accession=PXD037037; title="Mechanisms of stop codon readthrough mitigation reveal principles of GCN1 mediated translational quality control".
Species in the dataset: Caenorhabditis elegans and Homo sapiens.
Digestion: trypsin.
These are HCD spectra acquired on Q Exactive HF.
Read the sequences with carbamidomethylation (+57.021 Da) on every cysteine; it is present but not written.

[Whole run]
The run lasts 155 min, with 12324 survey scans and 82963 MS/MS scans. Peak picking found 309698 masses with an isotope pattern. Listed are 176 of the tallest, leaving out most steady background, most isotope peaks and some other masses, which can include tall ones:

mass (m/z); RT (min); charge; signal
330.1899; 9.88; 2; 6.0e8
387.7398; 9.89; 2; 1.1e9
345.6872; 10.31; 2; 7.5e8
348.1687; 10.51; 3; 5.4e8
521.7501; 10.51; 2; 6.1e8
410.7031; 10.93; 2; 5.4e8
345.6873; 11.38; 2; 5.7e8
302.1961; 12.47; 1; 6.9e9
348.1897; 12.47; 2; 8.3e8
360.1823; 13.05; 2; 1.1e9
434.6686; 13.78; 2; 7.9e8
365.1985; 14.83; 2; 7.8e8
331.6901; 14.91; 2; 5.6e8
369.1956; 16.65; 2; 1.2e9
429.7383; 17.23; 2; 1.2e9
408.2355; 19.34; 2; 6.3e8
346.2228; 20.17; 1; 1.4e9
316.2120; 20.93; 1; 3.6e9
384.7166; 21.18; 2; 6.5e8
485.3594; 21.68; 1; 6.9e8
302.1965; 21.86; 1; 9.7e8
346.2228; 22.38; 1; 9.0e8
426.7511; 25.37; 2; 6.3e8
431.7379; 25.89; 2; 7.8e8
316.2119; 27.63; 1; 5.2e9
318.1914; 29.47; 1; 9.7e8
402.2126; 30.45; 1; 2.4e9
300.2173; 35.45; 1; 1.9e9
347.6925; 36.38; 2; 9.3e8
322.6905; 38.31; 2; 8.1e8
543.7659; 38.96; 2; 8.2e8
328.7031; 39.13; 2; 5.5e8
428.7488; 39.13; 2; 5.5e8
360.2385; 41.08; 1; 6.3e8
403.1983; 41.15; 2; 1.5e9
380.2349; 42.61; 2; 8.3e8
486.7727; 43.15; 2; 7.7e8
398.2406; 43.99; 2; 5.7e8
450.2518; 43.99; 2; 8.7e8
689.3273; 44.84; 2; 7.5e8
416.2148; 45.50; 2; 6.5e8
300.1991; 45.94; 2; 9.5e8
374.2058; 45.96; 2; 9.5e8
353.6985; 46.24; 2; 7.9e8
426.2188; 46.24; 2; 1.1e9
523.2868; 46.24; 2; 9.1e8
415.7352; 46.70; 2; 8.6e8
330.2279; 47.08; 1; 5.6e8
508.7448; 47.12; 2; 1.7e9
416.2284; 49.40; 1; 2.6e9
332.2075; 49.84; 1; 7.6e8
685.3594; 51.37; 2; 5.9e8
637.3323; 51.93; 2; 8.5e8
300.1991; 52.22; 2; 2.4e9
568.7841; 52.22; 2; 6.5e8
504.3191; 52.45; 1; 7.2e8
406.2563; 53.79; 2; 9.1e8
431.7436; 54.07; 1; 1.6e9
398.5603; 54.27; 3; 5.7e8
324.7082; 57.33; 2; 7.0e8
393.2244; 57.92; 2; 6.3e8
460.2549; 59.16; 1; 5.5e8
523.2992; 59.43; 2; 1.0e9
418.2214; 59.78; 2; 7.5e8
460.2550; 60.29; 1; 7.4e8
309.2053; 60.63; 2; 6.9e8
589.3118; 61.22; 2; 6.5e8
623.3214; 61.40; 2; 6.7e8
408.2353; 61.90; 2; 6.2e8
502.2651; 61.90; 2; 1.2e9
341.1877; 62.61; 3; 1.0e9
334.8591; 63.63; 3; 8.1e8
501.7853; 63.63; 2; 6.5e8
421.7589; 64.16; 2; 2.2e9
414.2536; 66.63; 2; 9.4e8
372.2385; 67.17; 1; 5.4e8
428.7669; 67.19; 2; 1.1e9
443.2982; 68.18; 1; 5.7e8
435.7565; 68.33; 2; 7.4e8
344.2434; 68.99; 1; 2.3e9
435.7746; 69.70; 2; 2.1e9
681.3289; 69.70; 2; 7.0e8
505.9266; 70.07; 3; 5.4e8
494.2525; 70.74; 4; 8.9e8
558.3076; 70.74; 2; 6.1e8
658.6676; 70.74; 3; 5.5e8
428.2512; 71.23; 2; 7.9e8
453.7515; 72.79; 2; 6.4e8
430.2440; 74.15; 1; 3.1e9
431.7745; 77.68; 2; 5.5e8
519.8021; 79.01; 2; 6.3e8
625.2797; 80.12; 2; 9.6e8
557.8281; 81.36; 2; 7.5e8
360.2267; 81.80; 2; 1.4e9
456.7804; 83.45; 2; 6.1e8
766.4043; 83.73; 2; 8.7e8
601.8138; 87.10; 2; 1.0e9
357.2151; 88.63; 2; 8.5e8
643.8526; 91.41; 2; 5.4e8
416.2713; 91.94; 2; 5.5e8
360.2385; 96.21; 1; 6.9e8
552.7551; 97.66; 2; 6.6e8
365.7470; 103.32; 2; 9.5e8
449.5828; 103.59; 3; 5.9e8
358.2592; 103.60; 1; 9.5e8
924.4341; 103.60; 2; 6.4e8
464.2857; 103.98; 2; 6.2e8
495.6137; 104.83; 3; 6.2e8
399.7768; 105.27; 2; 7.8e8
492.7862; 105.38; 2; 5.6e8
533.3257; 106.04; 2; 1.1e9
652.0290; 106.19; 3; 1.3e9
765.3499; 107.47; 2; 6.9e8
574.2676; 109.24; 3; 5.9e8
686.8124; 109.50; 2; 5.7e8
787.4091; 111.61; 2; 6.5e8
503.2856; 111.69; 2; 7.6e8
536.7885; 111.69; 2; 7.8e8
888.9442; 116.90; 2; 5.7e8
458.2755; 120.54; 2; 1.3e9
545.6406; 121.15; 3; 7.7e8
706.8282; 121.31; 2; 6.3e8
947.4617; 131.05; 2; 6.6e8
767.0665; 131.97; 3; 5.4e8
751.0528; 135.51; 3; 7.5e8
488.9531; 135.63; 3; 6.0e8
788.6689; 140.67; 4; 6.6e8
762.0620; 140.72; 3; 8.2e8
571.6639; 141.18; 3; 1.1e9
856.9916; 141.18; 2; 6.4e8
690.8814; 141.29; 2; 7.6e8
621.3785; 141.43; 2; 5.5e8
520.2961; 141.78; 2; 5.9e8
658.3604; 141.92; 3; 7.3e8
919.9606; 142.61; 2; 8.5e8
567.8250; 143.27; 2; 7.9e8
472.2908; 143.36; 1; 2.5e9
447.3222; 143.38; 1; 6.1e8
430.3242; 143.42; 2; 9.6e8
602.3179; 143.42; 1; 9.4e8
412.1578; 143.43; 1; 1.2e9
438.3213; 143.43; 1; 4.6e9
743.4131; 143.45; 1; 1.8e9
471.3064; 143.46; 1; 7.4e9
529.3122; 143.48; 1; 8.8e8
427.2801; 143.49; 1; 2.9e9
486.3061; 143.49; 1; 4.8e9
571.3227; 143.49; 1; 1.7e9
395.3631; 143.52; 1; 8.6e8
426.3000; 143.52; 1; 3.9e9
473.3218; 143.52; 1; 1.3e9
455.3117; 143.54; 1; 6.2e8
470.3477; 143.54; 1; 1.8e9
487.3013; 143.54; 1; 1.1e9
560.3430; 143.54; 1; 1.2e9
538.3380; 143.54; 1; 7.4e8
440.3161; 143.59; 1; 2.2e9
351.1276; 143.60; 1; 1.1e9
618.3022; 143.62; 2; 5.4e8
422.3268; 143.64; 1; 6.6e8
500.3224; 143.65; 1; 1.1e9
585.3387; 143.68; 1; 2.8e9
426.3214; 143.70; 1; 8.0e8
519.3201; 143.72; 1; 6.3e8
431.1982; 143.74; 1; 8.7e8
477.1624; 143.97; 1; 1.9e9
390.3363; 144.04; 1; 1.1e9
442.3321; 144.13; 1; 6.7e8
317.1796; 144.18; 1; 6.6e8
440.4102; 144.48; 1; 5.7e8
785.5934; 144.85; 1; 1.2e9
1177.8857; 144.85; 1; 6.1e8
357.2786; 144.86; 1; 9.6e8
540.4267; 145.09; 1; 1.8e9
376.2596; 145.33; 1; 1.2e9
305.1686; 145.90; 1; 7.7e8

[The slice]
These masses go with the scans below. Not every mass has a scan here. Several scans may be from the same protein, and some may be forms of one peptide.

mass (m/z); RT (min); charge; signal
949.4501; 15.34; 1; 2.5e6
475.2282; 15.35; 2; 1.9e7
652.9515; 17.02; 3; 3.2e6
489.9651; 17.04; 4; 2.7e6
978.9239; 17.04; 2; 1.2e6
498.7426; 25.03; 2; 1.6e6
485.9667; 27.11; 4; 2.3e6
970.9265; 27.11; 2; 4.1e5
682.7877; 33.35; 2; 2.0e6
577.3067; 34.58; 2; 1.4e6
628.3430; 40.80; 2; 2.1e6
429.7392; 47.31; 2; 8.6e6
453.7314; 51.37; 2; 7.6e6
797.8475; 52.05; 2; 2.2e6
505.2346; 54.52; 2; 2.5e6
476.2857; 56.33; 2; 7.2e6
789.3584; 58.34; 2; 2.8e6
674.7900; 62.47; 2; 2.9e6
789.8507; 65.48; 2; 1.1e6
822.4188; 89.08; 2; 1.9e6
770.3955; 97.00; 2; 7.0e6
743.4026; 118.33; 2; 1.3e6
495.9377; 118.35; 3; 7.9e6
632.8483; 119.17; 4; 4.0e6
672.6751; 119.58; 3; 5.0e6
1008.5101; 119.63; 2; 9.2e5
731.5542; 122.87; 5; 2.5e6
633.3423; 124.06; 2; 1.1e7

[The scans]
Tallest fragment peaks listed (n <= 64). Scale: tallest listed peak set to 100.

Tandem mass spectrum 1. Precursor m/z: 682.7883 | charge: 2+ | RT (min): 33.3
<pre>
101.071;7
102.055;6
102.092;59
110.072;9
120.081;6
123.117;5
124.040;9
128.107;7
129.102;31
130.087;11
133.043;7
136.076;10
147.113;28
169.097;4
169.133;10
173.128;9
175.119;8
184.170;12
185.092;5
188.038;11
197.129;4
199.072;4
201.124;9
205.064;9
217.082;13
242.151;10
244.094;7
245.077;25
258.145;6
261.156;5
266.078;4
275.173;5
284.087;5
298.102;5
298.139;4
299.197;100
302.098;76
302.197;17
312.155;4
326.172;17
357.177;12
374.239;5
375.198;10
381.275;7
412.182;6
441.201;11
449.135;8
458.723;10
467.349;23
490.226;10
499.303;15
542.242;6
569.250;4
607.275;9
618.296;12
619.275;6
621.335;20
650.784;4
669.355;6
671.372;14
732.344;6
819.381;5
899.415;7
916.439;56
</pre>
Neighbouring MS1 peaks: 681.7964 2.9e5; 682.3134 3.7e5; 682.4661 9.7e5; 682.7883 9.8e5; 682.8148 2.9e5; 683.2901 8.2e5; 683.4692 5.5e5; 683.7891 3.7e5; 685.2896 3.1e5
Peak identities: 147.113 [y1 +K] | 261.156 [y2 +N] | 375.198 [y3 +N] | 490.226 [y4 +D] | 619.275 [y5 +E] | 819.381 [y7 +SL] | 916.439 [y8 +P] | 458.723 [y8 2+] | 245.077 [b2 +DE] | 302.098 [b3 +G] | 449.135 [b4 +M[Oxidation]] | 129.102 [y1-H2O] | 130.087 [y1-NH3] | 899.415 [y8-NH3] | 284.087 [b3-H2O] | 217.082 [a2] | 650.784 [precursor-CH4SO 2+] | 542.242 [internal PSLED] | 102.055 [immonium E]
Proposed peptide: DEGM[Oxidation]PSLEDNNK, probability 0.99
From: DnaJ homolog dnj-20 (dnj-20, Q8MPX3)

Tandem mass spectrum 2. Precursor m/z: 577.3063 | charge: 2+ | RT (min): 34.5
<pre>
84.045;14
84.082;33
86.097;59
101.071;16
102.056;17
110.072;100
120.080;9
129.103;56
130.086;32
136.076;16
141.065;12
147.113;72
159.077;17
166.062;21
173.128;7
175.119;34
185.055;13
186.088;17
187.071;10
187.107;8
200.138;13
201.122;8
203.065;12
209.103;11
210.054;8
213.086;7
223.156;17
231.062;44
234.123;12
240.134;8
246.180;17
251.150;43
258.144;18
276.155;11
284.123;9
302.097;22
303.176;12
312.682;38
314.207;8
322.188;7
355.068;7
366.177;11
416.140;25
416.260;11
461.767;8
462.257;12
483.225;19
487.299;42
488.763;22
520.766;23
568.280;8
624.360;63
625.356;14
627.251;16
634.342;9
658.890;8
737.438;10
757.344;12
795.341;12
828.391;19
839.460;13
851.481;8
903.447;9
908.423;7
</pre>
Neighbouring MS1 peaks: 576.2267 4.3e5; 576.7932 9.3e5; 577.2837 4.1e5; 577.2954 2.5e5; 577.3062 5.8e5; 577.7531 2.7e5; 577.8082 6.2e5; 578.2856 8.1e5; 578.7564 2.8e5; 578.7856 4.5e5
Peak identities: 147.113 [y1 +K] | 246.180 [y2 +V] | 903.447 [y8] | 520.766 [y9 2+ +H] | 251.150 [b2 +LH] | 366.177 [b3 +D] | 627.251 [b5 +M[Oxidation]N] | 795.341 [b7 +PA] | 908.423 [b8 +L] | 129.103 [y1-H2O] | 130.086 [y1-NH3] | 624.360 [y6-NH3] | 312.682 [y6-NH3 2+] | 839.460 [y8-CH4SO] | 488.763 [y9-CH4SO 2+] | 223.156 [a2] | 84.082 [immonium K-NH3] | 86.097 [immonium L/I] | 110.072 [immonium H]
Proposed peptide: LHDM[Oxidation]NPALVK, probability 0.99
From: AP complex subunit beta (apb-1, Q9N4F3)

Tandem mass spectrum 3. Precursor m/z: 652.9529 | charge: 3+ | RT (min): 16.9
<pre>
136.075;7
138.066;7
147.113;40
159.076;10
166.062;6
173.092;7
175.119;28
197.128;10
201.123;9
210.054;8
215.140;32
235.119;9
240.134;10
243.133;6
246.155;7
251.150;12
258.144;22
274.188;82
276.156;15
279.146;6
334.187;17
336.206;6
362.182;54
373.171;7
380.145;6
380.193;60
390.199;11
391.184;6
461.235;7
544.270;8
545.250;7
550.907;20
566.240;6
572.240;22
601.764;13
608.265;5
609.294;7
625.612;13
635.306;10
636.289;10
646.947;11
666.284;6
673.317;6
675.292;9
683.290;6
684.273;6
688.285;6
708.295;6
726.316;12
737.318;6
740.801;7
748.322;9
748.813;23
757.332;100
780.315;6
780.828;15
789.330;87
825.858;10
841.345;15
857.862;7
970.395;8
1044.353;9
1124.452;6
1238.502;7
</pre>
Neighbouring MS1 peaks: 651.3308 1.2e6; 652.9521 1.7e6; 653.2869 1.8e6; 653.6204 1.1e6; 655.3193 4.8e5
Peak identities: 147.113 [y1 +K] | 276.156 [y2 +E] | 390.199 [y3 +N] | 461.235 [y4 +A] | 608.265 [y5 +M[Oxidation]] | 737.318 [y6 +E] | 683.290 [y11 2+] | 740.801 [y12 2+ +D] | 789.330 [y13 2+ +P] | 857.862 [y14 2+ +H] | 572.240 [y14 3+] | 243.133 [b2 +EL] | 380.193 [b3 +H] | 675.292 [b11 2+] | 748.813 [b12 2+ +M[Oxidation]] | 841.345 [b14 2+ +AN] | 258.144 [y2-H2O] | 373.171 [y3-NH3] | 544.270 [y5-CH4SO] | 673.317 [y6-CH4SO] | 757.332 [y13-CH4SO 2+] | 780.315 [y13-H2O 2+] | 780.828 [y13-NH3 2+] | 825.858 [y14-CH4SO 2+] | 362.182 [b3-H2O] | 601.764 [b10-H2O 2+] | 666.284 [b11-H2O 2+] | 215.140 [a2] | 646.947 [precursor-H2O 3+] | 235.119 [internal HP] | 251.150 [internal LH] | 726.316 [internal PDRNQD]
Proposed peptide: ELHPDRNQDDEM[Oxidation]ANEK, probability 0.99
From: DnaJ homolog dnj-20 (dnj-20, Q8MPX3)

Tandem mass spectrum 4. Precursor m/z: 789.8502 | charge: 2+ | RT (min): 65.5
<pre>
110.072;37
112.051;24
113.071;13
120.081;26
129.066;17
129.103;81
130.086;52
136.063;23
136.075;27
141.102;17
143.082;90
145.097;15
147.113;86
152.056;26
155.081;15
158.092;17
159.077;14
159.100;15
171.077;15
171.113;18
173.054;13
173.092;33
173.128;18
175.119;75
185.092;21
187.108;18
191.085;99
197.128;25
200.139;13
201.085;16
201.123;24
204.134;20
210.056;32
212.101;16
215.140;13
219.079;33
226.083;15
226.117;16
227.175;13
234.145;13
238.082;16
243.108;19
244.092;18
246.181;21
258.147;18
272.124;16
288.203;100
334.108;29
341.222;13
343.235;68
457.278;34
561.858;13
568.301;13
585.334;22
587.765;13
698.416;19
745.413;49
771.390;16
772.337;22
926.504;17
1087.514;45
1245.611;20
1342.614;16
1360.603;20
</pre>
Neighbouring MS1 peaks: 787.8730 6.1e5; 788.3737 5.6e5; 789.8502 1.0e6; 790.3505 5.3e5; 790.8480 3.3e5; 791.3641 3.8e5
Peak identities: 147.113 [y1 +K] | 246.181 [y2 +V] | 343.235 [y3 +P] | 457.278 [y4 +N] | 585.334 [y5 +Q] | 698.416 [y6 +L] | 1087.514 [y9 +CNN[Deamidated]] | 1245.611 [y11 +GT] | 1360.603 [y12 +D] | 219.079 [b2 +SM] | 334.108 [b3 +D] | 129.103 [y1-H2O] | 130.086 [y1-NH3] | 568.301 [y5-NH3] | 1342.614 [y12-H2O] | 191.085 [a2]
Proposed peptide: SMDGTCNN[Deamidated]LQNPVK, probability 0.55; alternatively SMDGTCN[Deamidated]NLQNPVK, probability 0.40
The peaks do not settle the modification site.
From: Peroxidase skpo-1 (skpo-1, Q20616)

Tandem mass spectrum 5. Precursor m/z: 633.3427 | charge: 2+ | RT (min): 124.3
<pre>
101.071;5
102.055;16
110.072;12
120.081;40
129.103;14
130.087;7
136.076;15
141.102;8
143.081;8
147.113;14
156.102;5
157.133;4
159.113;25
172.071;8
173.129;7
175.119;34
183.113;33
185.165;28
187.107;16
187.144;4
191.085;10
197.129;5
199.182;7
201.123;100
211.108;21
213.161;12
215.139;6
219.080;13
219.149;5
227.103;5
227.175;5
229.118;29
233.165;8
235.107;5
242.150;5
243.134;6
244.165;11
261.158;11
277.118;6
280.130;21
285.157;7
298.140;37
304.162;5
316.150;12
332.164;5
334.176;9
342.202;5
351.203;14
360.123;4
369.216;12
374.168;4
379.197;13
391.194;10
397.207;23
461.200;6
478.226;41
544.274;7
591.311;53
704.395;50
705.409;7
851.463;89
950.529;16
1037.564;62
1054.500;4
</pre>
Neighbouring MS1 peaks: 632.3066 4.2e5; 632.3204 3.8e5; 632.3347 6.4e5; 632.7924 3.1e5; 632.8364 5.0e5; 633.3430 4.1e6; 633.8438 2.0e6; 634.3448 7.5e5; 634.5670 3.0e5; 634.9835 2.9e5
Peak identities: 175.119 [y1 +R] | 304.162 [y2 +E] | 391.194 [y3 +S] | 478.226 [y4 +S] | 591.311 [y5 +L] | 704.395 [y6 +L] | 851.463 [y7 +F] | 950.529 [y8 +V] | 1037.564 [y9 +S] | 229.118 [b2 +EV] | 316.150 [b3 +S] | 374.168 [y3-NH3] | 461.200 [y4-NH3] | 211.108 [b2-H2O] | 298.140 [b3-H2O] | 397.207 [b4-H2O] | 544.274 [b5-H2O] | 102.055 [a1] | 201.123 [a2] | 159.113 [internal VS-CO] | 187.107 [internal VS] | 199.182 [internal LL-CO] | 227.175 [internal LL] | 233.165 [internal FL-CO] | 261.158 [internal FL] | 334.176 [internal SVF] | 120.081 [immonium F]
Proposed peptide: EVSVFLLSSER, probability 0.99
From: Peroxidase skpo-1 (skpo-1, Q20616)

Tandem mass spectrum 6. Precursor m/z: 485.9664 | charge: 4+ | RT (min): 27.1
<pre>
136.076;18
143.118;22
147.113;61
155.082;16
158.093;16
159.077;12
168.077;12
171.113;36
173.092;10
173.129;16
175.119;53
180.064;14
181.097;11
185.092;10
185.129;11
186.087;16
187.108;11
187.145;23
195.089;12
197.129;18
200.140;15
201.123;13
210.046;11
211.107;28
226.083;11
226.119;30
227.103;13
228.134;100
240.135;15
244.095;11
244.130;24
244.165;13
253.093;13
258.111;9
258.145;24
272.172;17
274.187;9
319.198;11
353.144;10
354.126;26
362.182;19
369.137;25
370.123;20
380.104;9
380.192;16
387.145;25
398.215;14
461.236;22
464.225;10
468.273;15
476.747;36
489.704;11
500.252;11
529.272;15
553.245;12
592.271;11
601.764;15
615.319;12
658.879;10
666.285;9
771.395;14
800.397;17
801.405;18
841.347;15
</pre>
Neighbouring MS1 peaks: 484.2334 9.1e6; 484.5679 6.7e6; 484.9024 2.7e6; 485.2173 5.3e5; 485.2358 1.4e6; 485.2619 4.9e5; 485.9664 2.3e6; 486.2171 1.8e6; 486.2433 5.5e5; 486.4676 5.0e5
Against scan 3, the neutral mass is about 16.00 Da lighter. Shared peaks include scan 3's b3, y1 and y4.
Peak identities: 147.113 [y1 +K] | 461.236 [y4 +ANE] | 380.192 [b3 +ELH] | 592.271 [b5 +PD] | 258.145 [y2-H2O] | 841.347 [y14-NH3 2+] | 362.182 [b3-H2O] | 601.764 [b10-H2O 2+] | 666.285 [b11-H2O 2+]
Proposed peptide: ELHPDRNQDDEMANEK, probability 0.90
From: DnaJ homolog dnj-20 (dnj-20, Q8MPX3)

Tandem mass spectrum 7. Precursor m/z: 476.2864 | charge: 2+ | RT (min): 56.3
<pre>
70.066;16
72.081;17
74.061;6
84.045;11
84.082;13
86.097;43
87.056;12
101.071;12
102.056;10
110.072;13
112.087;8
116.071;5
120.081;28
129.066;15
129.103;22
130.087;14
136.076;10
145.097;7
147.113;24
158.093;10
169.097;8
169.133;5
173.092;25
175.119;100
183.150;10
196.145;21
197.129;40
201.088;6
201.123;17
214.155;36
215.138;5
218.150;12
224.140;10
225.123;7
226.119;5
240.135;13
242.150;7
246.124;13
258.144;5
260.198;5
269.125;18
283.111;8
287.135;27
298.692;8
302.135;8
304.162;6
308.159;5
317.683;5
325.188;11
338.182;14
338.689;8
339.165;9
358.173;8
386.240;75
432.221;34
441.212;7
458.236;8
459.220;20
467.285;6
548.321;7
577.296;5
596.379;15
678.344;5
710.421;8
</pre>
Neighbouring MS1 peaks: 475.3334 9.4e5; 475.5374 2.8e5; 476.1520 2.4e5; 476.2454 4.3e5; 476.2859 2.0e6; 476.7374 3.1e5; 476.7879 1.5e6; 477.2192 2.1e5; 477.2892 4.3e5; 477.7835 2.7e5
Peak identities: 147.113 [y1 +K] | 218.150 [y2 +A] | 386.240 [y4 +PA] | 596.379 [y6 +PI] | 298.692 [y6 2+] | 710.421 [y7 +N] | 242.150 [b2 +QI] | 129.103 [y1-H2O] | 130.087 [y1-NH3] | 201.123 [y2-NH3] | 224.140 [b2-H2O] | 225.123 [b2-NH3] | 338.182 [b3-H2O] | 339.165 [b3-NH3] | 548.321 [b5-H2O] | 101.071 [a1] | 214.155 [a2] | 467.285 [precursor-H2O 2+] | 240.135 [internal PAA] | 325.188 [internal INP] | 70.066 [immonium P] | 84.045 [immonium Q-NH3] | 84.082 [immonium K-NH3] | 86.097 [immonium L/I] | 87.056 [immonium N]
Proposed peptide: QINPIPAAK, probability 0.99
From: AP complex subunit beta (apb-1, Q9N4F3)

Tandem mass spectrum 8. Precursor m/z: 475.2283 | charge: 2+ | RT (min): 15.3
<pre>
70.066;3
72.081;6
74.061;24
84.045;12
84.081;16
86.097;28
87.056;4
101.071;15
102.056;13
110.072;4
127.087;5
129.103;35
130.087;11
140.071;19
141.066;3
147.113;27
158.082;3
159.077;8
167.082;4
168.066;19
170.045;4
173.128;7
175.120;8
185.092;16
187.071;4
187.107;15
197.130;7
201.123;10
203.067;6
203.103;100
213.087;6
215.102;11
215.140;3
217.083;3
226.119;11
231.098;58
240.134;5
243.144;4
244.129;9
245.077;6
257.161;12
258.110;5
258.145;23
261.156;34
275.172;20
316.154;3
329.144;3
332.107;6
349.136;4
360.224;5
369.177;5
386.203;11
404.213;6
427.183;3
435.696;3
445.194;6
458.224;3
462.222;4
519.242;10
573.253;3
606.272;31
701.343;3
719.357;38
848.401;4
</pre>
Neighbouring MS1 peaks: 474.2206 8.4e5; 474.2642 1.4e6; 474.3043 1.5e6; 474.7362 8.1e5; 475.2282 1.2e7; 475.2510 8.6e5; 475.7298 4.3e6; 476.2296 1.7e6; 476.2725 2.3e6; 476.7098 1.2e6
Peak identities: 147.113 [y1 +K] | 275.172 [y2 +Q] | 404.213 [y3 +E] | 519.242 [y4 +D] | 606.272 [y5 +S] | 719.357 [y6 +L] | 848.401 [y7 +E] | 231.098 [b2 +TE] | 129.103 [y1-H2O] | 130.087 [y1-NH3] | 257.161 [y2-H2O] | 258.145 [y2-NH3] | 386.203 [y3-H2O] | 701.343 [y6-H2O] | 213.087 [b2-H2O] | 74.061 [a1] | 203.103 [a2] | 173.128 [internal LS-CO] | 201.123 [internal LS] | 203.067 [internal SD] | 217.083 [internal DE-CO] | 245.077 [internal DE] | 258.110 [internal EQ] | 332.107 [internal SDE] | 445.194 [internal ELSD] | 84.045 [immonium E-H2O] | 84.081 [immonium K-NH3] | 86.097 [immonium L/I] | 101.071 [immonium Q] | 102.056 [immonium E]
Proposed peptide: TELSDEQK, probability 0.99
From: DnaJ homolog dnj-20 (dnj-20, Q8MPX3)

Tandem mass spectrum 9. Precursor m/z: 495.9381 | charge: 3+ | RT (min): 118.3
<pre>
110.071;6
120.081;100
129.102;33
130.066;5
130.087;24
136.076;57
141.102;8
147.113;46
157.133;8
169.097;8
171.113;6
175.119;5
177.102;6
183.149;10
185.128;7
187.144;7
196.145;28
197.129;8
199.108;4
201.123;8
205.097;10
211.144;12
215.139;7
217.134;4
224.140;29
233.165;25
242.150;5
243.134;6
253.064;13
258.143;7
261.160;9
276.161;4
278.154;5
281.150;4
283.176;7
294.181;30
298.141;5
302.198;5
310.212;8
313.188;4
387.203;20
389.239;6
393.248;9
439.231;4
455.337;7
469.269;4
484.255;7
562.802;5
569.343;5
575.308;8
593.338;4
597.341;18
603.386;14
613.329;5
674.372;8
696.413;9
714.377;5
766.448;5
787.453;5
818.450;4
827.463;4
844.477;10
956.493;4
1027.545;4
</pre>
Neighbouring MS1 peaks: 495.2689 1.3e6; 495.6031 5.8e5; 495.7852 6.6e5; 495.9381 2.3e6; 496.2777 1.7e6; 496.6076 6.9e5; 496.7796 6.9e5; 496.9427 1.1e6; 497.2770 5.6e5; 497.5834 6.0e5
Peak identities: 147.113 [y1 +K] | 389.239 [y3 +LE] | 613.329 [y5 +SH] | 714.377 [y6 +T] | 827.463 [y7 +L] | 1027.545 [y9 +AE] | 562.802 [y10 2+ +P] | 261.160 [b2 +FI] | 129.102 [y1-H2O] | 130.087 [y1-NH3] | 258.143 [y2-H2O] | 130.066 [y2-NH3 2+] | 233.165 [a2] | 298.141 [internal PAE] | 439.231 [internal LTSH] | 110.071 [immonium H] | 120.081 [immonium F]
Proposed peptide: FITPAELTSHLEK, probability 0.99
From: Ubiquinone biosynthesis O-methyltransferase, mitochondrial (coq-3, O18235)

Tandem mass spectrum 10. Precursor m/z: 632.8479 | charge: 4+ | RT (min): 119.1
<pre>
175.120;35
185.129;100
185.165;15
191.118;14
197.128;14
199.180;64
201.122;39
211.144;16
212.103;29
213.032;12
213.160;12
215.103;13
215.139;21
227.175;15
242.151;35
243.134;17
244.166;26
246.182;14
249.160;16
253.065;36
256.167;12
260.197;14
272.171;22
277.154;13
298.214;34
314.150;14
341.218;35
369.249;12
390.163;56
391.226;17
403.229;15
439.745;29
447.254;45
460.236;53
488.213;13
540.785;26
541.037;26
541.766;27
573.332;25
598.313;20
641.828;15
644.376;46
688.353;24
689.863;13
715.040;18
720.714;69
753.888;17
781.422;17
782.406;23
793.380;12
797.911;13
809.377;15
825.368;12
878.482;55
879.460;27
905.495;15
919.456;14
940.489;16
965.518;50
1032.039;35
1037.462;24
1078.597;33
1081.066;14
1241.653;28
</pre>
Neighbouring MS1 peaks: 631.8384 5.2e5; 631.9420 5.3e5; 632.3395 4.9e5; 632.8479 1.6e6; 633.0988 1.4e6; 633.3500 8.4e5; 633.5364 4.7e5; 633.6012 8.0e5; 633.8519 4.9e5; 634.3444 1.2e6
Peak identities: 175.120 [y1 +R] | 272.171 [y2 +P] | 573.332 [y5 +STL] | 644.376 [y6 +A] | 781.422 [y7 +H] | 391.226 [y7 2+] | 878.482 [y8 +P] | 439.745 [y8 2+] | 965.518 [y9 +S] | 1078.597 [y10 +L] | 1241.653 [y11 +Y] | 689.863 [y12 2+ +H] | 753.888 [y14 2+ +GA] | 1032.039 [y20 2+] | 688.353 [y20 3+] | 720.714 [y21 3+ +P] | 185.129 [b2 +IA] | 298.214 [b3 +I] | 369.249 [b4 +A] | 256.167 [internal AIA]
Proposed peptide: IAIAPPSATLSGAHYLSPHASTLPR, probability 0.99
From: MARVEL domain-containing protein (C39H7.4, Q18550)

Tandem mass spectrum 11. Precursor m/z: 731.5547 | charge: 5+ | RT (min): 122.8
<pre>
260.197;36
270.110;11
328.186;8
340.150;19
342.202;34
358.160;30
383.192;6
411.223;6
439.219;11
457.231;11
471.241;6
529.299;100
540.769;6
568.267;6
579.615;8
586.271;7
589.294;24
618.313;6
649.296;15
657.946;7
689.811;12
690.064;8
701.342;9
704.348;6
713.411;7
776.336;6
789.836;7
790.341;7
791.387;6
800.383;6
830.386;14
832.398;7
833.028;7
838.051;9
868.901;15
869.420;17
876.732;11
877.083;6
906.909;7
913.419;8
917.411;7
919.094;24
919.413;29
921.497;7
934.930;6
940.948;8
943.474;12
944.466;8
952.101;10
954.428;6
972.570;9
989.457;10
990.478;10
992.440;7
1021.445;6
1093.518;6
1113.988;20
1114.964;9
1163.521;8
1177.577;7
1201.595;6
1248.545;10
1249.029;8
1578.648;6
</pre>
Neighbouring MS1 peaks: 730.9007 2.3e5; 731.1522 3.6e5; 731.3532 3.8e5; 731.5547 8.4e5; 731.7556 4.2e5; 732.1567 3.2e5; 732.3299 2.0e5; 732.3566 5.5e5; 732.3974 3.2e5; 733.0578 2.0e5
Peak identities: 260.197 [y2 +LK] | 529.299 [y5 +PGD] | 701.342 [y7 +GD] | 830.386 [y8 +E] | 943.474 [y9 +I] | 540.769 [y10 2+ +H] | 1177.577 [y11 +P] | 589.294 [y11 2+] | 917.411 [y17 2+] | 838.051 [y23 3+] | 919.094 [y26 3+ +GAD] | 952.101 [y27 3+ +V] | 342.202 [b3 +VLE] | 1093.518 [y20-NH3 2+] | 270.110 [internal GDP] | 328.186 [internal VEV] | 340.150 [internal EVE-H2O] | 358.160 [internal EVE] | 383.192 [internal PGDL] | 457.231 [internal EVEV] | 471.241 [internal LEVE] | 649.296 [internal PHIEGD]
Proposed peptide: VLEVEVEVGADN[Deamidated]GHQQIFHGEGEPHIEGDPGDLK via the M+2 peak, probability 0.65; alternatively VLEVEVEVGADNGHQQIFHGEGEPHIEGDPGDLK via the M+3 peak, probability 0.15
Either deamidation, or the instrument picked a heavier isotope.
From: DnaJ homolog dnj-20 (dnj-20, Q8MPX3)

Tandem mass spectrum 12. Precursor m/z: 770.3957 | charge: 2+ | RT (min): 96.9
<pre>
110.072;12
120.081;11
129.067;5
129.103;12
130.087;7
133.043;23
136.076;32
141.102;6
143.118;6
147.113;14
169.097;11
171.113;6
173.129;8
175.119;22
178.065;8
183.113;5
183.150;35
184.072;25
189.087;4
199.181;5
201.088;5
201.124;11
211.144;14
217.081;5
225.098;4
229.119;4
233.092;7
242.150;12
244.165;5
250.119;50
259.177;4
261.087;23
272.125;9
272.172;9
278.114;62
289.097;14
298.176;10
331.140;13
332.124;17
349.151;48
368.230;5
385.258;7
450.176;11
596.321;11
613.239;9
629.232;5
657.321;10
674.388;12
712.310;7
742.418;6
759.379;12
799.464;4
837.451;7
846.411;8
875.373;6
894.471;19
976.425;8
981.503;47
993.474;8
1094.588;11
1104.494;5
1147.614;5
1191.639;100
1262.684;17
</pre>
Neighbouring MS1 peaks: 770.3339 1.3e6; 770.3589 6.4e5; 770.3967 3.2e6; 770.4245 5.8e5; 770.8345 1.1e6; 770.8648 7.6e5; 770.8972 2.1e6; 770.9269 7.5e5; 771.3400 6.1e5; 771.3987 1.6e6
Peak identities: 175.119 [y1 +R] | 385.258 [y3 +PL] | 674.388 [y6 +STT] | 837.451 [y7 +Y] | 894.471 [y8 +G] | 981.503 [y9 +S] | 1094.588 [y10 +I] | 1191.639 [y11 +P] | 596.321 [y11 2+] | 1262.684 [y12 +A] | 278.114 [b2 +NY] | 349.151 [b3 +A] | 368.230 [y3-NH3] | 261.087 [b2-NH3] | 331.140 [b3-H2O] | 332.124 [b3-NH3] | 250.119 [a2] | 141.102 [internal AP-CO] | 169.097 [internal AP] | 173.129 [internal IS-CO] | 183.113 [internal IS-H2O] | 183.150 [internal PI-CO] | 189.087 [internal ST] | 201.124 [internal IS] | 211.144 [internal PI] | 298.176 [internal PIS] | 136.076 [immonium Y]
Proposed peptide: NYAPISGYSTTPLR, probability 0.99
From: MARVEL domain-containing protein (C39H7.4, Q18550)

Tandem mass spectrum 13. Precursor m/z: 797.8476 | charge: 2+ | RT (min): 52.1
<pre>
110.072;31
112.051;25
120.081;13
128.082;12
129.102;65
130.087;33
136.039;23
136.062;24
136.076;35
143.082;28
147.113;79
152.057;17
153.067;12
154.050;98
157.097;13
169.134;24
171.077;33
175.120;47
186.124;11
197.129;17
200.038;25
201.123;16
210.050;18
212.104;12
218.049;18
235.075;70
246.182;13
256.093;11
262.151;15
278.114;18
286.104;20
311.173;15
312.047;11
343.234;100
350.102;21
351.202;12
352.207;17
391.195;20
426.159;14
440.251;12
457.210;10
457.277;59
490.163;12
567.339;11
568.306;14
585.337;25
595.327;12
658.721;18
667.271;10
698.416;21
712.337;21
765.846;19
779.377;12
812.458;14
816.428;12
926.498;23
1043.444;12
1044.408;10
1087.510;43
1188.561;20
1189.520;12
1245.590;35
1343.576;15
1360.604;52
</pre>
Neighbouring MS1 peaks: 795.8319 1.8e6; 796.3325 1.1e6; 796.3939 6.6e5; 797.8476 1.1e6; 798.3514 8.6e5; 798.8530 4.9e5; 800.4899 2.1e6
Peak identities: 147.113 [y1 +K] | 246.182 [y2 +V] | 343.234 [y3 +P] | 457.277 [y4 +N] | 585.337 [y5 +Q] | 698.416 [y6 +L] | 812.458 [y7 +N] | 1087.510 [y9 +CN[Deamidated]] | 1188.561 [y10 +T] | 1245.590 [y11 +G] | 1360.604 [y12 +D] | 235.075 [b2 +SM[Oxidation]] | 350.102 [b3 +D] | 129.102 [y1-H2O] | 130.087 [y1-NH3] | 440.251 [y4-NH3] | 568.306 [y5-NH3] | 1343.576 [y12-NH3] | 171.077 [b2-CH4SO] | 286.104 [b3-CH4SO] | 490.163 [b5-H2O] | 765.846 [precursor-CH4SO 2+] | 169.134 [internal PV-CO] | 197.129 [internal PV] | 212.104 [internal NP] | 311.173 [internal NPV]
Proposed peptide: SM[Oxidation]DGTCN[Deamidated]NLQNPVK, probability 0.90; alternatively SM[Oxidation]DGTCNN[Deamidated]LQNPVK, probability 0.05
The peaks do not settle the modification site.
From: Peroxidase skpo-1 (skpo-1, Q20616)

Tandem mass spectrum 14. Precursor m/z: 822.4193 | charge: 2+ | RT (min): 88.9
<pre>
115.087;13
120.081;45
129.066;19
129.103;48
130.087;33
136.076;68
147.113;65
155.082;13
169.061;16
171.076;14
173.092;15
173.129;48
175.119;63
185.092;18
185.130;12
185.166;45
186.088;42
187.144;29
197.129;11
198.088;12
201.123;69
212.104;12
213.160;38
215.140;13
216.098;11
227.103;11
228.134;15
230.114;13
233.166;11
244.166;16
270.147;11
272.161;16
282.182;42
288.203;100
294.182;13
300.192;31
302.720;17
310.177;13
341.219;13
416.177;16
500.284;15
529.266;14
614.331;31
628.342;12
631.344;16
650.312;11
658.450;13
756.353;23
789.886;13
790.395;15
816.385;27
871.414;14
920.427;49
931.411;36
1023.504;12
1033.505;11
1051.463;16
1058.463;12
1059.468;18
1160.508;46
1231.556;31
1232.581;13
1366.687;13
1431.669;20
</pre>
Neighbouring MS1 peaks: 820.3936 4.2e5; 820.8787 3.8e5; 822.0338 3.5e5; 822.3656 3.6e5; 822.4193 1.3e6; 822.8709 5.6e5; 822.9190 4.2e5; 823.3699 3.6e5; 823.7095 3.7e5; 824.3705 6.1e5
Peak identities: 175.119 [y1 +R] | 288.203 [y2 +L] | 500.284 [y4 +PD] | 614.331 [y5 +N] | 816.385 [y7 +SD] | 931.411 [y8 +D] | 1059.468 [y9 +Q] | 1160.508 [y10 +T] | 1231.556 [y11 +A] | 1431.669 [y13 +SL] | 213.160 [b2 +VL] | 300.192 [b3 +S] | 282.182 [b3-H2O] | 185.166 [a2] | 272.161 [internal SLA] | 416.177 [internal ATQD]
Proposed peptide: VLSLATQDSDNPDLR, probability 0.99
From: AP complex subunit beta (apb-1, Q9N4F3) (or a close relative)

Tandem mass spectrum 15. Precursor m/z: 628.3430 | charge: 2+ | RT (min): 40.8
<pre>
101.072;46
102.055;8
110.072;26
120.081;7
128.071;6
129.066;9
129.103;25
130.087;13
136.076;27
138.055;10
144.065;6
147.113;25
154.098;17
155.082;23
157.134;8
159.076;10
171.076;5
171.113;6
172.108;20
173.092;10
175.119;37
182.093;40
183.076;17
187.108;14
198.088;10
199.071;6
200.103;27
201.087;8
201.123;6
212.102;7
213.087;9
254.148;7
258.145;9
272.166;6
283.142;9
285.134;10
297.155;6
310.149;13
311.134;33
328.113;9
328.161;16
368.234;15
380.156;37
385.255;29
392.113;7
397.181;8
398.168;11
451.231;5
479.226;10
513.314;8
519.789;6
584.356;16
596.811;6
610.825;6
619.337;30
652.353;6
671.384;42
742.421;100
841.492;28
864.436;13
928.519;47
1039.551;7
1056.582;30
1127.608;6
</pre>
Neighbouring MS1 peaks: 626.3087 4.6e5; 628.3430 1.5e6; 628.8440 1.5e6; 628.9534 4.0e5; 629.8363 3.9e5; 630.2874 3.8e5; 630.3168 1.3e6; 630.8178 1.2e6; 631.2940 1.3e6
Peak identities: 175.119 [y1 +R] | 385.255 [y3 +PI] | 513.314 [y4 +Q] | 584.356 [y5 +A] | 671.384 [y6 +S] | 742.421 [y7 +A] | 841.492 [y8 +V] | 928.519 [y9 +S] | 1056.582 [y10 +Q] | 1127.608 [y11 +A] | 200.103 [b2 +QA] | 328.161 [b3 +Q] | 368.234 [y3-NH3] | 1039.551 [y10-NH3] | 519.789 [y10-H2O 2+] | 182.093 [b2-H2O] | 183.076 [b2-NH3] | 310.149 [b3-H2O] | 311.134 [b3-NH3] | 397.181 [b4-H2O] | 398.168 [b4-NH3] | 101.072 [a1] | 172.108 [a2] | 619.337 [precursor-H2O 2+] | 159.076 [internal AS] | 171.113 [internal VA] | 187.108 [internal SV] | 258.145 [internal SVA] | 297.155 [internal AQP]
Proposed peptide: QAQSVASAQPIR, probability 0.99
From: MARVEL domain-containing protein (C39H7.4, Q18550)

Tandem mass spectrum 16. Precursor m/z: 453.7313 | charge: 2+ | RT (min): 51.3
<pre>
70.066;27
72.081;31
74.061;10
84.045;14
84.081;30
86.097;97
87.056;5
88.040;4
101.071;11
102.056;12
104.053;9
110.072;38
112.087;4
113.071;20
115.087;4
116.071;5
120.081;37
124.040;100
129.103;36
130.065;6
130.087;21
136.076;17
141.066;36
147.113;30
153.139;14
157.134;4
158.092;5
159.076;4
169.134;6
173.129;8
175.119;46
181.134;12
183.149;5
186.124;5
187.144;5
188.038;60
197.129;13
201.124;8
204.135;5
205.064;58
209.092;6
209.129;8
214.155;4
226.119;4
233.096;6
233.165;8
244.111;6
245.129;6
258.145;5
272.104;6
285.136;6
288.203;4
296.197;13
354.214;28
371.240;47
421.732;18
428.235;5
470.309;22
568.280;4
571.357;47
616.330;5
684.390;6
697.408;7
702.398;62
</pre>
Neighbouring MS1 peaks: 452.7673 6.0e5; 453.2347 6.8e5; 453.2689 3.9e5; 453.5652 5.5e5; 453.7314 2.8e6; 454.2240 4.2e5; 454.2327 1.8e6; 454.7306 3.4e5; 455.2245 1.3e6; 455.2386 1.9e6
Peak identities: 175.119 [y1 +R] | 371.240 [y3 +PV] | 470.309 [y4 +V] | 571.357 [y5 +T] | 702.398 [y6 +M] | 205.064 [b2 +GM[Oxidation]] | 158.092 [y1-NH3] | 354.214 [y3-NH3] | 684.390 [y6-H2O] | 141.066 [b2-CH4SO] | 421.732 [precursor-CH4SO 2+] | 296.197 [internal VPV] | 70.066 [immonium P] | 72.081 [immonium V] | 74.061 [immonium T] | 104.053 [immonium M] | 112.087 [immonium R-NH3]
Proposed peptide: GM[Oxidation]MTVPVR, probability 0.99
From: Peroxidase skpo-1 (skpo-1, Q20616)

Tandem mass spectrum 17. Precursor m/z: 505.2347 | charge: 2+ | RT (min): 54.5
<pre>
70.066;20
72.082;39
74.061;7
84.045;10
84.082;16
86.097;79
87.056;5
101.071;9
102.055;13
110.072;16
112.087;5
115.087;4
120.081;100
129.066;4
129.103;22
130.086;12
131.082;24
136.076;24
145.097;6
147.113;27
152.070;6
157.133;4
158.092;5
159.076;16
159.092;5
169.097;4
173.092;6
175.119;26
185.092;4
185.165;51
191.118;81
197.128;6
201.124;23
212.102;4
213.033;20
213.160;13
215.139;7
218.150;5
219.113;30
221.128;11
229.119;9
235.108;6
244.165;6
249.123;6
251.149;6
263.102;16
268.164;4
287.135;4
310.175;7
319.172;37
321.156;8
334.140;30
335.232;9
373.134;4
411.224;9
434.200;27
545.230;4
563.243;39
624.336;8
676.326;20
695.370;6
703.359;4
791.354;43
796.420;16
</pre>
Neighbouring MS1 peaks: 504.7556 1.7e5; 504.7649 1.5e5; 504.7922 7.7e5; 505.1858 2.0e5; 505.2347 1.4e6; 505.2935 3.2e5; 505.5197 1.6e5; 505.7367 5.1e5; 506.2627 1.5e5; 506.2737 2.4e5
Peak identities: 175.119 [y1 +R] | 319.172 [y3 +GS] | 434.200 [y4 +N[Deamidated]] | 563.243 [y5 +E] | 676.326 [y6 +I] | 791.354 [y7 +D] | 219.113 [b2 +AF] | 334.140 [b3 +D] | 158.092 [y1-NH3] | 545.230 [y5-H2O] | 191.118 [a2] | 201.124 [internal DI-CO] | 229.119 [internal DI] | 235.108 [internal FD-CO] | 263.102 [internal FD] | 84.045 [immonium E-H2O] | 86.097 [immonium L/I] | 102.055 [immonium E] | 112.087 [immonium R-NH3] | 120.081 [immonium F]
Proposed peptide: AFDIEN[Deamidated]GSR, probability 0.99
From: Peroxidase skpo-1 (skpo-1, Q20616)

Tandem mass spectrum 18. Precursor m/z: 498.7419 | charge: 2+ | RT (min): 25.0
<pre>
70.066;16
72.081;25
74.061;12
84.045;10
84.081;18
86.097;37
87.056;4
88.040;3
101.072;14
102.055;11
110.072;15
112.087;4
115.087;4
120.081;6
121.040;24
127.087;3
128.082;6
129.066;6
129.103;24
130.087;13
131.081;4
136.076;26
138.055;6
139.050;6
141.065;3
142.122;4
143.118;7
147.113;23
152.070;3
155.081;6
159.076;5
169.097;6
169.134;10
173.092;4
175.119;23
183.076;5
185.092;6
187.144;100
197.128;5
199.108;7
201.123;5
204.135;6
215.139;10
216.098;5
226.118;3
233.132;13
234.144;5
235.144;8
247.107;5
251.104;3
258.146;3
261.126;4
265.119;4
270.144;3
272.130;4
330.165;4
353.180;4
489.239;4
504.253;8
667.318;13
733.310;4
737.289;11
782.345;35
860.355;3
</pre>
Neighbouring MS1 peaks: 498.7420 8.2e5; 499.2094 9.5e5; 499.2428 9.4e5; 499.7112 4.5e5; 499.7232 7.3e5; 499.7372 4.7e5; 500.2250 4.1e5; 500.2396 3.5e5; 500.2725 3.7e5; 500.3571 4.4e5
Peak identities: 175.119 [y1 +R] | 504.253 [y4 +SQN] | 667.318 [y5 +Y] | 782.345 [y6 +D] | 215.139 [b2 +TI] | 330.165 [b3 +D] | 197.128 [b2-H2O] | 74.061 [a1] | 187.144 [a2] | 216.098 [internal SQ] | 251.104 [internal YS] | 84.045 [immonium Q-NH3] | 86.097 [immonium L/I] | 87.056 [immonium N] | 88.040 [immonium D] | 101.072 [immonium Q] | 112.087 [immonium R-NH3] | 136.076 [immonium Y]
Proposed peptide: TIDYSQNR, probability 0.95
From: Activin_recp domain-containing protein (CELE_F58B4.6, Q7YX11)

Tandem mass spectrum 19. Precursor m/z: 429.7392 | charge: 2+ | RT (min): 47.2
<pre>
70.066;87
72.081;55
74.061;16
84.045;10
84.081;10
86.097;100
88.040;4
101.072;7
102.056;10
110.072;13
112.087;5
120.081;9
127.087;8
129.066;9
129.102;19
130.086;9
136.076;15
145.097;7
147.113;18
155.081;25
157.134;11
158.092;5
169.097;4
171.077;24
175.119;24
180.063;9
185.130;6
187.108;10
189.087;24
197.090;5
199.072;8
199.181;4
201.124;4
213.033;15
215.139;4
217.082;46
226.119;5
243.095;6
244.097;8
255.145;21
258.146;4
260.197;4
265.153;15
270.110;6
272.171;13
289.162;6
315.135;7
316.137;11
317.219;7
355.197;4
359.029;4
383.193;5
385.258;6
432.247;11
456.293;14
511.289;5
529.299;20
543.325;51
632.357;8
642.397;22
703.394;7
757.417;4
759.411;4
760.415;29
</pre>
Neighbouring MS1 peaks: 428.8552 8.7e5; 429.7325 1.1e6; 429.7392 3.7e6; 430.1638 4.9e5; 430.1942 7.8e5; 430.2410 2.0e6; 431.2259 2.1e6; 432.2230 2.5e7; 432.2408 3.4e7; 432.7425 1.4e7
Peak identities: 175.119 [y1 +R] | 272.171 [y2 +P] | 385.258 [y3 +L] | 456.293 [y4 +A] | 543.325 [y5 +S] | 642.397 [y6 +V] | 757.417 [y7 +D] | 217.082 [b2 +TD] | 158.092 [y1-NH3] | 255.145 [y2-NH3] | 199.072 [b2-H2O] | 74.061 [a1] | 189.087 [a2] | 157.134 [internal AL-CO] | 169.097 [internal VS-H2O] | 185.130 [internal AL] | 187.108 [internal VS] | 258.146 [internal VSA] | 70.066 [immonium P] | 72.081 [immonium V] | 86.097 [immonium L/I] | 88.040 [immonium D] | 112.087 [immonium R-NH3]
Proposed peptide: TDVSALPR, probability 0.99
From: MARVEL domain-containing protein (C39H7.4, Q18550)

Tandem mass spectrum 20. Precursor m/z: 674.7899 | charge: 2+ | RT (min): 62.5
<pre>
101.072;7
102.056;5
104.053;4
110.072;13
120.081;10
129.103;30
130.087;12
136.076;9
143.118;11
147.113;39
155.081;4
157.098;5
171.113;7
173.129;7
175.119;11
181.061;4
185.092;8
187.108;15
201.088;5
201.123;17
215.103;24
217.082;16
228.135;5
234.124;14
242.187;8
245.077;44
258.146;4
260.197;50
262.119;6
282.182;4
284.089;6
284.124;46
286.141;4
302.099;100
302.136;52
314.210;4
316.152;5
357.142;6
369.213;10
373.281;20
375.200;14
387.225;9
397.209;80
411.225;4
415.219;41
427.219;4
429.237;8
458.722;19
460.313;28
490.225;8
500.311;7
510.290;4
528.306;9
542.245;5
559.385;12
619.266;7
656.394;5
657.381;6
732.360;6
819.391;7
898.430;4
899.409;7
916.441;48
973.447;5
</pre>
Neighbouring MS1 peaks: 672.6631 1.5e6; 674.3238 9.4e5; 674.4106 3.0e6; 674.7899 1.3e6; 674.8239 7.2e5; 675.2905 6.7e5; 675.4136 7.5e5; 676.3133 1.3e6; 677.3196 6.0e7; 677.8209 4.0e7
Against scan 1, the neutral mass is about 16.00 Da lighter. The peaks in common include that scan's b3, y1, y3, y4, y5, y7, y8 and y8 2+.
Peak identities: 147.113 [y1 +K] | 375.200 [y3 +NN] | 490.225 [y4 +D] | 619.266 [y5 +E] | 732.360 [y6 +L] | 819.391 [y7 +S] | 916.441 [y8 +P] | 458.722 [y8 2+] | 245.077 [b2 +DE] | 302.099 [b3 +G] | 129.103 [y1-H2O] | 130.087 [y1-NH3] | 898.430 [y8-H2O] | 899.409 [y8-NH3] | 284.089 [b3-H2O] | 217.082 [a2] | 427.219 [internal PSLE] | 542.245 [internal PSLED] | 102.056 [immonium E] | 104.053 [immonium M]
Proposed peptide: DEGMPSLEDNNK, probability 0.99
From: DnaJ homolog dnj-20 (dnj-20, Q8MPX3)

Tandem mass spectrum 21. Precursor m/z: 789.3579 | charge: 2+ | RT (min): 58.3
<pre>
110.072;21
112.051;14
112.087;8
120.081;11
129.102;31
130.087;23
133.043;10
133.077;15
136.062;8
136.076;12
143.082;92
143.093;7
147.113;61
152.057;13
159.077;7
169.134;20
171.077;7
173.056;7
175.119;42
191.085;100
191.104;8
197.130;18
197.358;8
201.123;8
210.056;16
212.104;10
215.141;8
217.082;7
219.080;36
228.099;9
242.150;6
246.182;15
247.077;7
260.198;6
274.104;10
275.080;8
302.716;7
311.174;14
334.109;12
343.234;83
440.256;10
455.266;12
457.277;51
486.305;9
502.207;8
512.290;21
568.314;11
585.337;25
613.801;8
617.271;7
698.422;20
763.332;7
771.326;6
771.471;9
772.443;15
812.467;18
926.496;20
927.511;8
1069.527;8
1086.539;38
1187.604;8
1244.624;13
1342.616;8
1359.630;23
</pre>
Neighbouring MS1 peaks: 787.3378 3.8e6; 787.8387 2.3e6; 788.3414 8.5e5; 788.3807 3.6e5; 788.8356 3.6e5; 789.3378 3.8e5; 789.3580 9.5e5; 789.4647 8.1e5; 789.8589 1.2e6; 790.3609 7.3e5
Against scan 13, this peptide measures about 16.98 Da lighter. Recurring here: scan 13's y1, y2, y3, y4, y5, y6 and y7.
Peak identities: 147.113 [y1 +K] | 246.182 [y2 +V] | 343.234 [y3 +P] | 457.277 [y4 +N] | 585.337 [y5 +Q] | 698.422 [y6 +L] | 812.467 [y7 +N] | 926.496 [y8 +N] | 1086.539 [y9 +C] | 1187.604 [y10 +T] | 1244.624 [y11 +G] | 1359.630 [y12 +D] | 219.080 [b2 +SM] | 334.109 [b3 +D] | 129.102 [y1-H2O] | 130.087 [y1-NH3] | 440.256 [y4-NH3] | 568.314 [y5-NH3] | 1069.527 [y9-NH3] | 613.801 [y11-H2O 2+] | 1342.616 [y12-NH3] | 191.085 [a2] | 159.077 [internal GT] | 169.134 [internal PV-CO] | 173.056 [internal DG] | 197.130 [internal PV] | 212.104 [internal NP] | 242.150 [internal LQ] | 247.077 [internal MD] | 274.104 [internal DGT] | 275.080 [internal CN] | 311.174 [internal NPV] | 502.207 [internal CNNL] | 133.043 [immonium C(cam)]
Proposed peptide: SMDGTCNNLQNPVK, probability 0.99
From: Peroxidase skpo-1 (skpo-1, Q20616)

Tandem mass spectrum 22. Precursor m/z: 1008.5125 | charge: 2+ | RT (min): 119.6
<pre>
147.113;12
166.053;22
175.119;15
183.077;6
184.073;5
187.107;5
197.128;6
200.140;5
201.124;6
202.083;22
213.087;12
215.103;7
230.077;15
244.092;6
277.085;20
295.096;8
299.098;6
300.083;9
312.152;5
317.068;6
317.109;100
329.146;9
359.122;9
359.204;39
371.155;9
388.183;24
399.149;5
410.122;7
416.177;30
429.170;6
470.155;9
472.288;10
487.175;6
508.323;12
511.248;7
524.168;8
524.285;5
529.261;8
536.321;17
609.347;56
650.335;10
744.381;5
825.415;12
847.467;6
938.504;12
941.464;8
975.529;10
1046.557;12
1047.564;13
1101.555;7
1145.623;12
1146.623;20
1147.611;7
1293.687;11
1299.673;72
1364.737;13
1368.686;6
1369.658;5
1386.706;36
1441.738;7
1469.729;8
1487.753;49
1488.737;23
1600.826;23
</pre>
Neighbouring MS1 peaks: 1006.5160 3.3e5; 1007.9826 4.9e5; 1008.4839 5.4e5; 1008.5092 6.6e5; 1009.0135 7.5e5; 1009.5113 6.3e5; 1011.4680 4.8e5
Peak identities: 175.119 [y1 +R] | 359.204 [y3 +PS] | 472.288 [y4 +L] | 609.347 [y5 +H] | 825.415 [y7 +TD] | 938.504 [y8 +I] | 1101.555 [y9 +Y] | 1299.673 [y11 +PT] | 650.335 [y11 2+] | 1386.706 [y12 +S] | 1487.753 [y13 +T] | 744.381 [y13 2+] | 1600.826 [y14 +L] | 202.083 [b2 +SN] | 317.109 [b3 +D] | 416.177 [b4 +V] | 529.261 [b5 +L] | 1368.686 [y12-H2O] | 1369.658 [y12-NH3] | 1469.729 [y13-H2O] | 184.073 [b2-H2O] | 299.098 [b3-H2O] | 300.083 [b3-NH3] | 399.149 [b4-NH3] | 511.248 [b5-H2O] | 388.183 [a4] | 187.107 [internal DV-CO] | 215.103 [internal DV] | 230.077 [internal ND] | 329.146 [internal NDV]
Proposed peptide: SNDVLTSPTYITDHLPSR, probability 0.99
From: MARVEL domain-containing protein (C39H7.4, Q18550)

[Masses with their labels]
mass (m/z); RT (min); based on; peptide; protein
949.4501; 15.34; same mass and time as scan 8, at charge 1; TELSDEQK; dnj-20
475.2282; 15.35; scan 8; TELSDEQK; dnj-20
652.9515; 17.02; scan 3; ELHPDRNQDDEM[Oxidation]ANEK; dnj-20
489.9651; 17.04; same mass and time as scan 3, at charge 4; ELHPDRNQDDEM[Oxidation]ANEK; dnj-20
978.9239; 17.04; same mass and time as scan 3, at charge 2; ELHPDRNQDDEM[Oxidation]ANEK; dnj-20
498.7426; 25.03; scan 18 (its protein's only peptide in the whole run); TIDYSQNR; Activin_recp domain-containing protein (Q7YX11) (rests on one peptide)
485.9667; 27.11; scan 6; ELHPDRNQDDEMANEK; dnj-20
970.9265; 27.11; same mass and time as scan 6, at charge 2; ELHPDRNQDDEMANEK; dnj-20
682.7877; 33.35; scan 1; DEGM[Oxidation]PSLEDNNK; dnj-20
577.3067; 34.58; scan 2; LHDM[Oxidation]NPALVK; apb-1
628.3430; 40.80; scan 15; QAQSVASAQPIR; C39H7.4
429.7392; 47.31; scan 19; TDVSALPR; C39H7.4
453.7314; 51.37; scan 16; GM[Oxidation]MTVPVR; skpo-1
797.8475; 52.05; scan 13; SM[Oxidation]DGTCN[Deamidated]NLQNPVK (site uncertain); skpo-1
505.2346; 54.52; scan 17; AFDIEN[Deamidated]GSR; skpo-1
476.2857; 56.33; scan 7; QINPIPAAK; apb-1
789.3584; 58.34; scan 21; SMDGTCNNLQNPVK; skpo-1
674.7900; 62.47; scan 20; DEGMPSLEDNNK; dnj-20
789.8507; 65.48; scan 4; SMDGTCNN[Deamidated]LQNPVK (site uncertain); skpo-1
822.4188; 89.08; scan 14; VLSLATQDSDNPDLR; apb-1 (or a close relative)
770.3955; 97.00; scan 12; NYAPISGYSTTPLR; C39H7.4
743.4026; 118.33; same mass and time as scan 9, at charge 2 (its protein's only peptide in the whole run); FITPAELTSHLEK; coq-3 (rests on one peptide)
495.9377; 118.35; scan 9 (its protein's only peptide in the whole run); FITPAELTSHLEK; coq-3 (rests on one peptide)
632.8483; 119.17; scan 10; IAIAPPSATLSGAHYLSPHASTLPR; C39H7.4
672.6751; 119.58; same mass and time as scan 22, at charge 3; SNDVLTSPTYITDHLPSR; C39H7.4
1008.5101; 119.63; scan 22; SNDVLTSPTYITDHLPSR; C39H7.4
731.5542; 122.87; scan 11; VLEVEVEVGADN[Deamidated]GHQQIFHGEGEPHIEGDPGDLK via the M+2 peak (uncertain); dnj-20
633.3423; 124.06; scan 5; EVSVFLLSSER; skpo-1

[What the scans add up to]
- Scans 1, 3, 6, 8, 11 and 20: 4 peptides of DnaJ homolog dnj-20 (dnj-20, Q8MPX3). These scans cover residues 50-65, 206-239, 302-313 and 328-335 of its 355 residues.
- Scans 2, 7 and 14: 3 peptides of AP complex subunit beta (apb-1, Q9N4F3). These scans cover residues 148-157, 503-517 and 588-596 of its 955 residues. 1 of the peptides could also come from a close relative.
- Scans 4, 5, 13, 16, 17 and 21: 4 peptides of Peroxidase skpo-1 (skpo-1, Q20616). These scans cover residues 145-158, 193-203, 470-477 and 630-638 of its 655 residues.
- Scans 10, 12, 15, 19 and 22: 5 peptides of MARVEL domain-containing protein (C39H7.4, Q18550). These scans cover residues 7-18, 22-64, 89-102 and 105-112 of its 391 residues.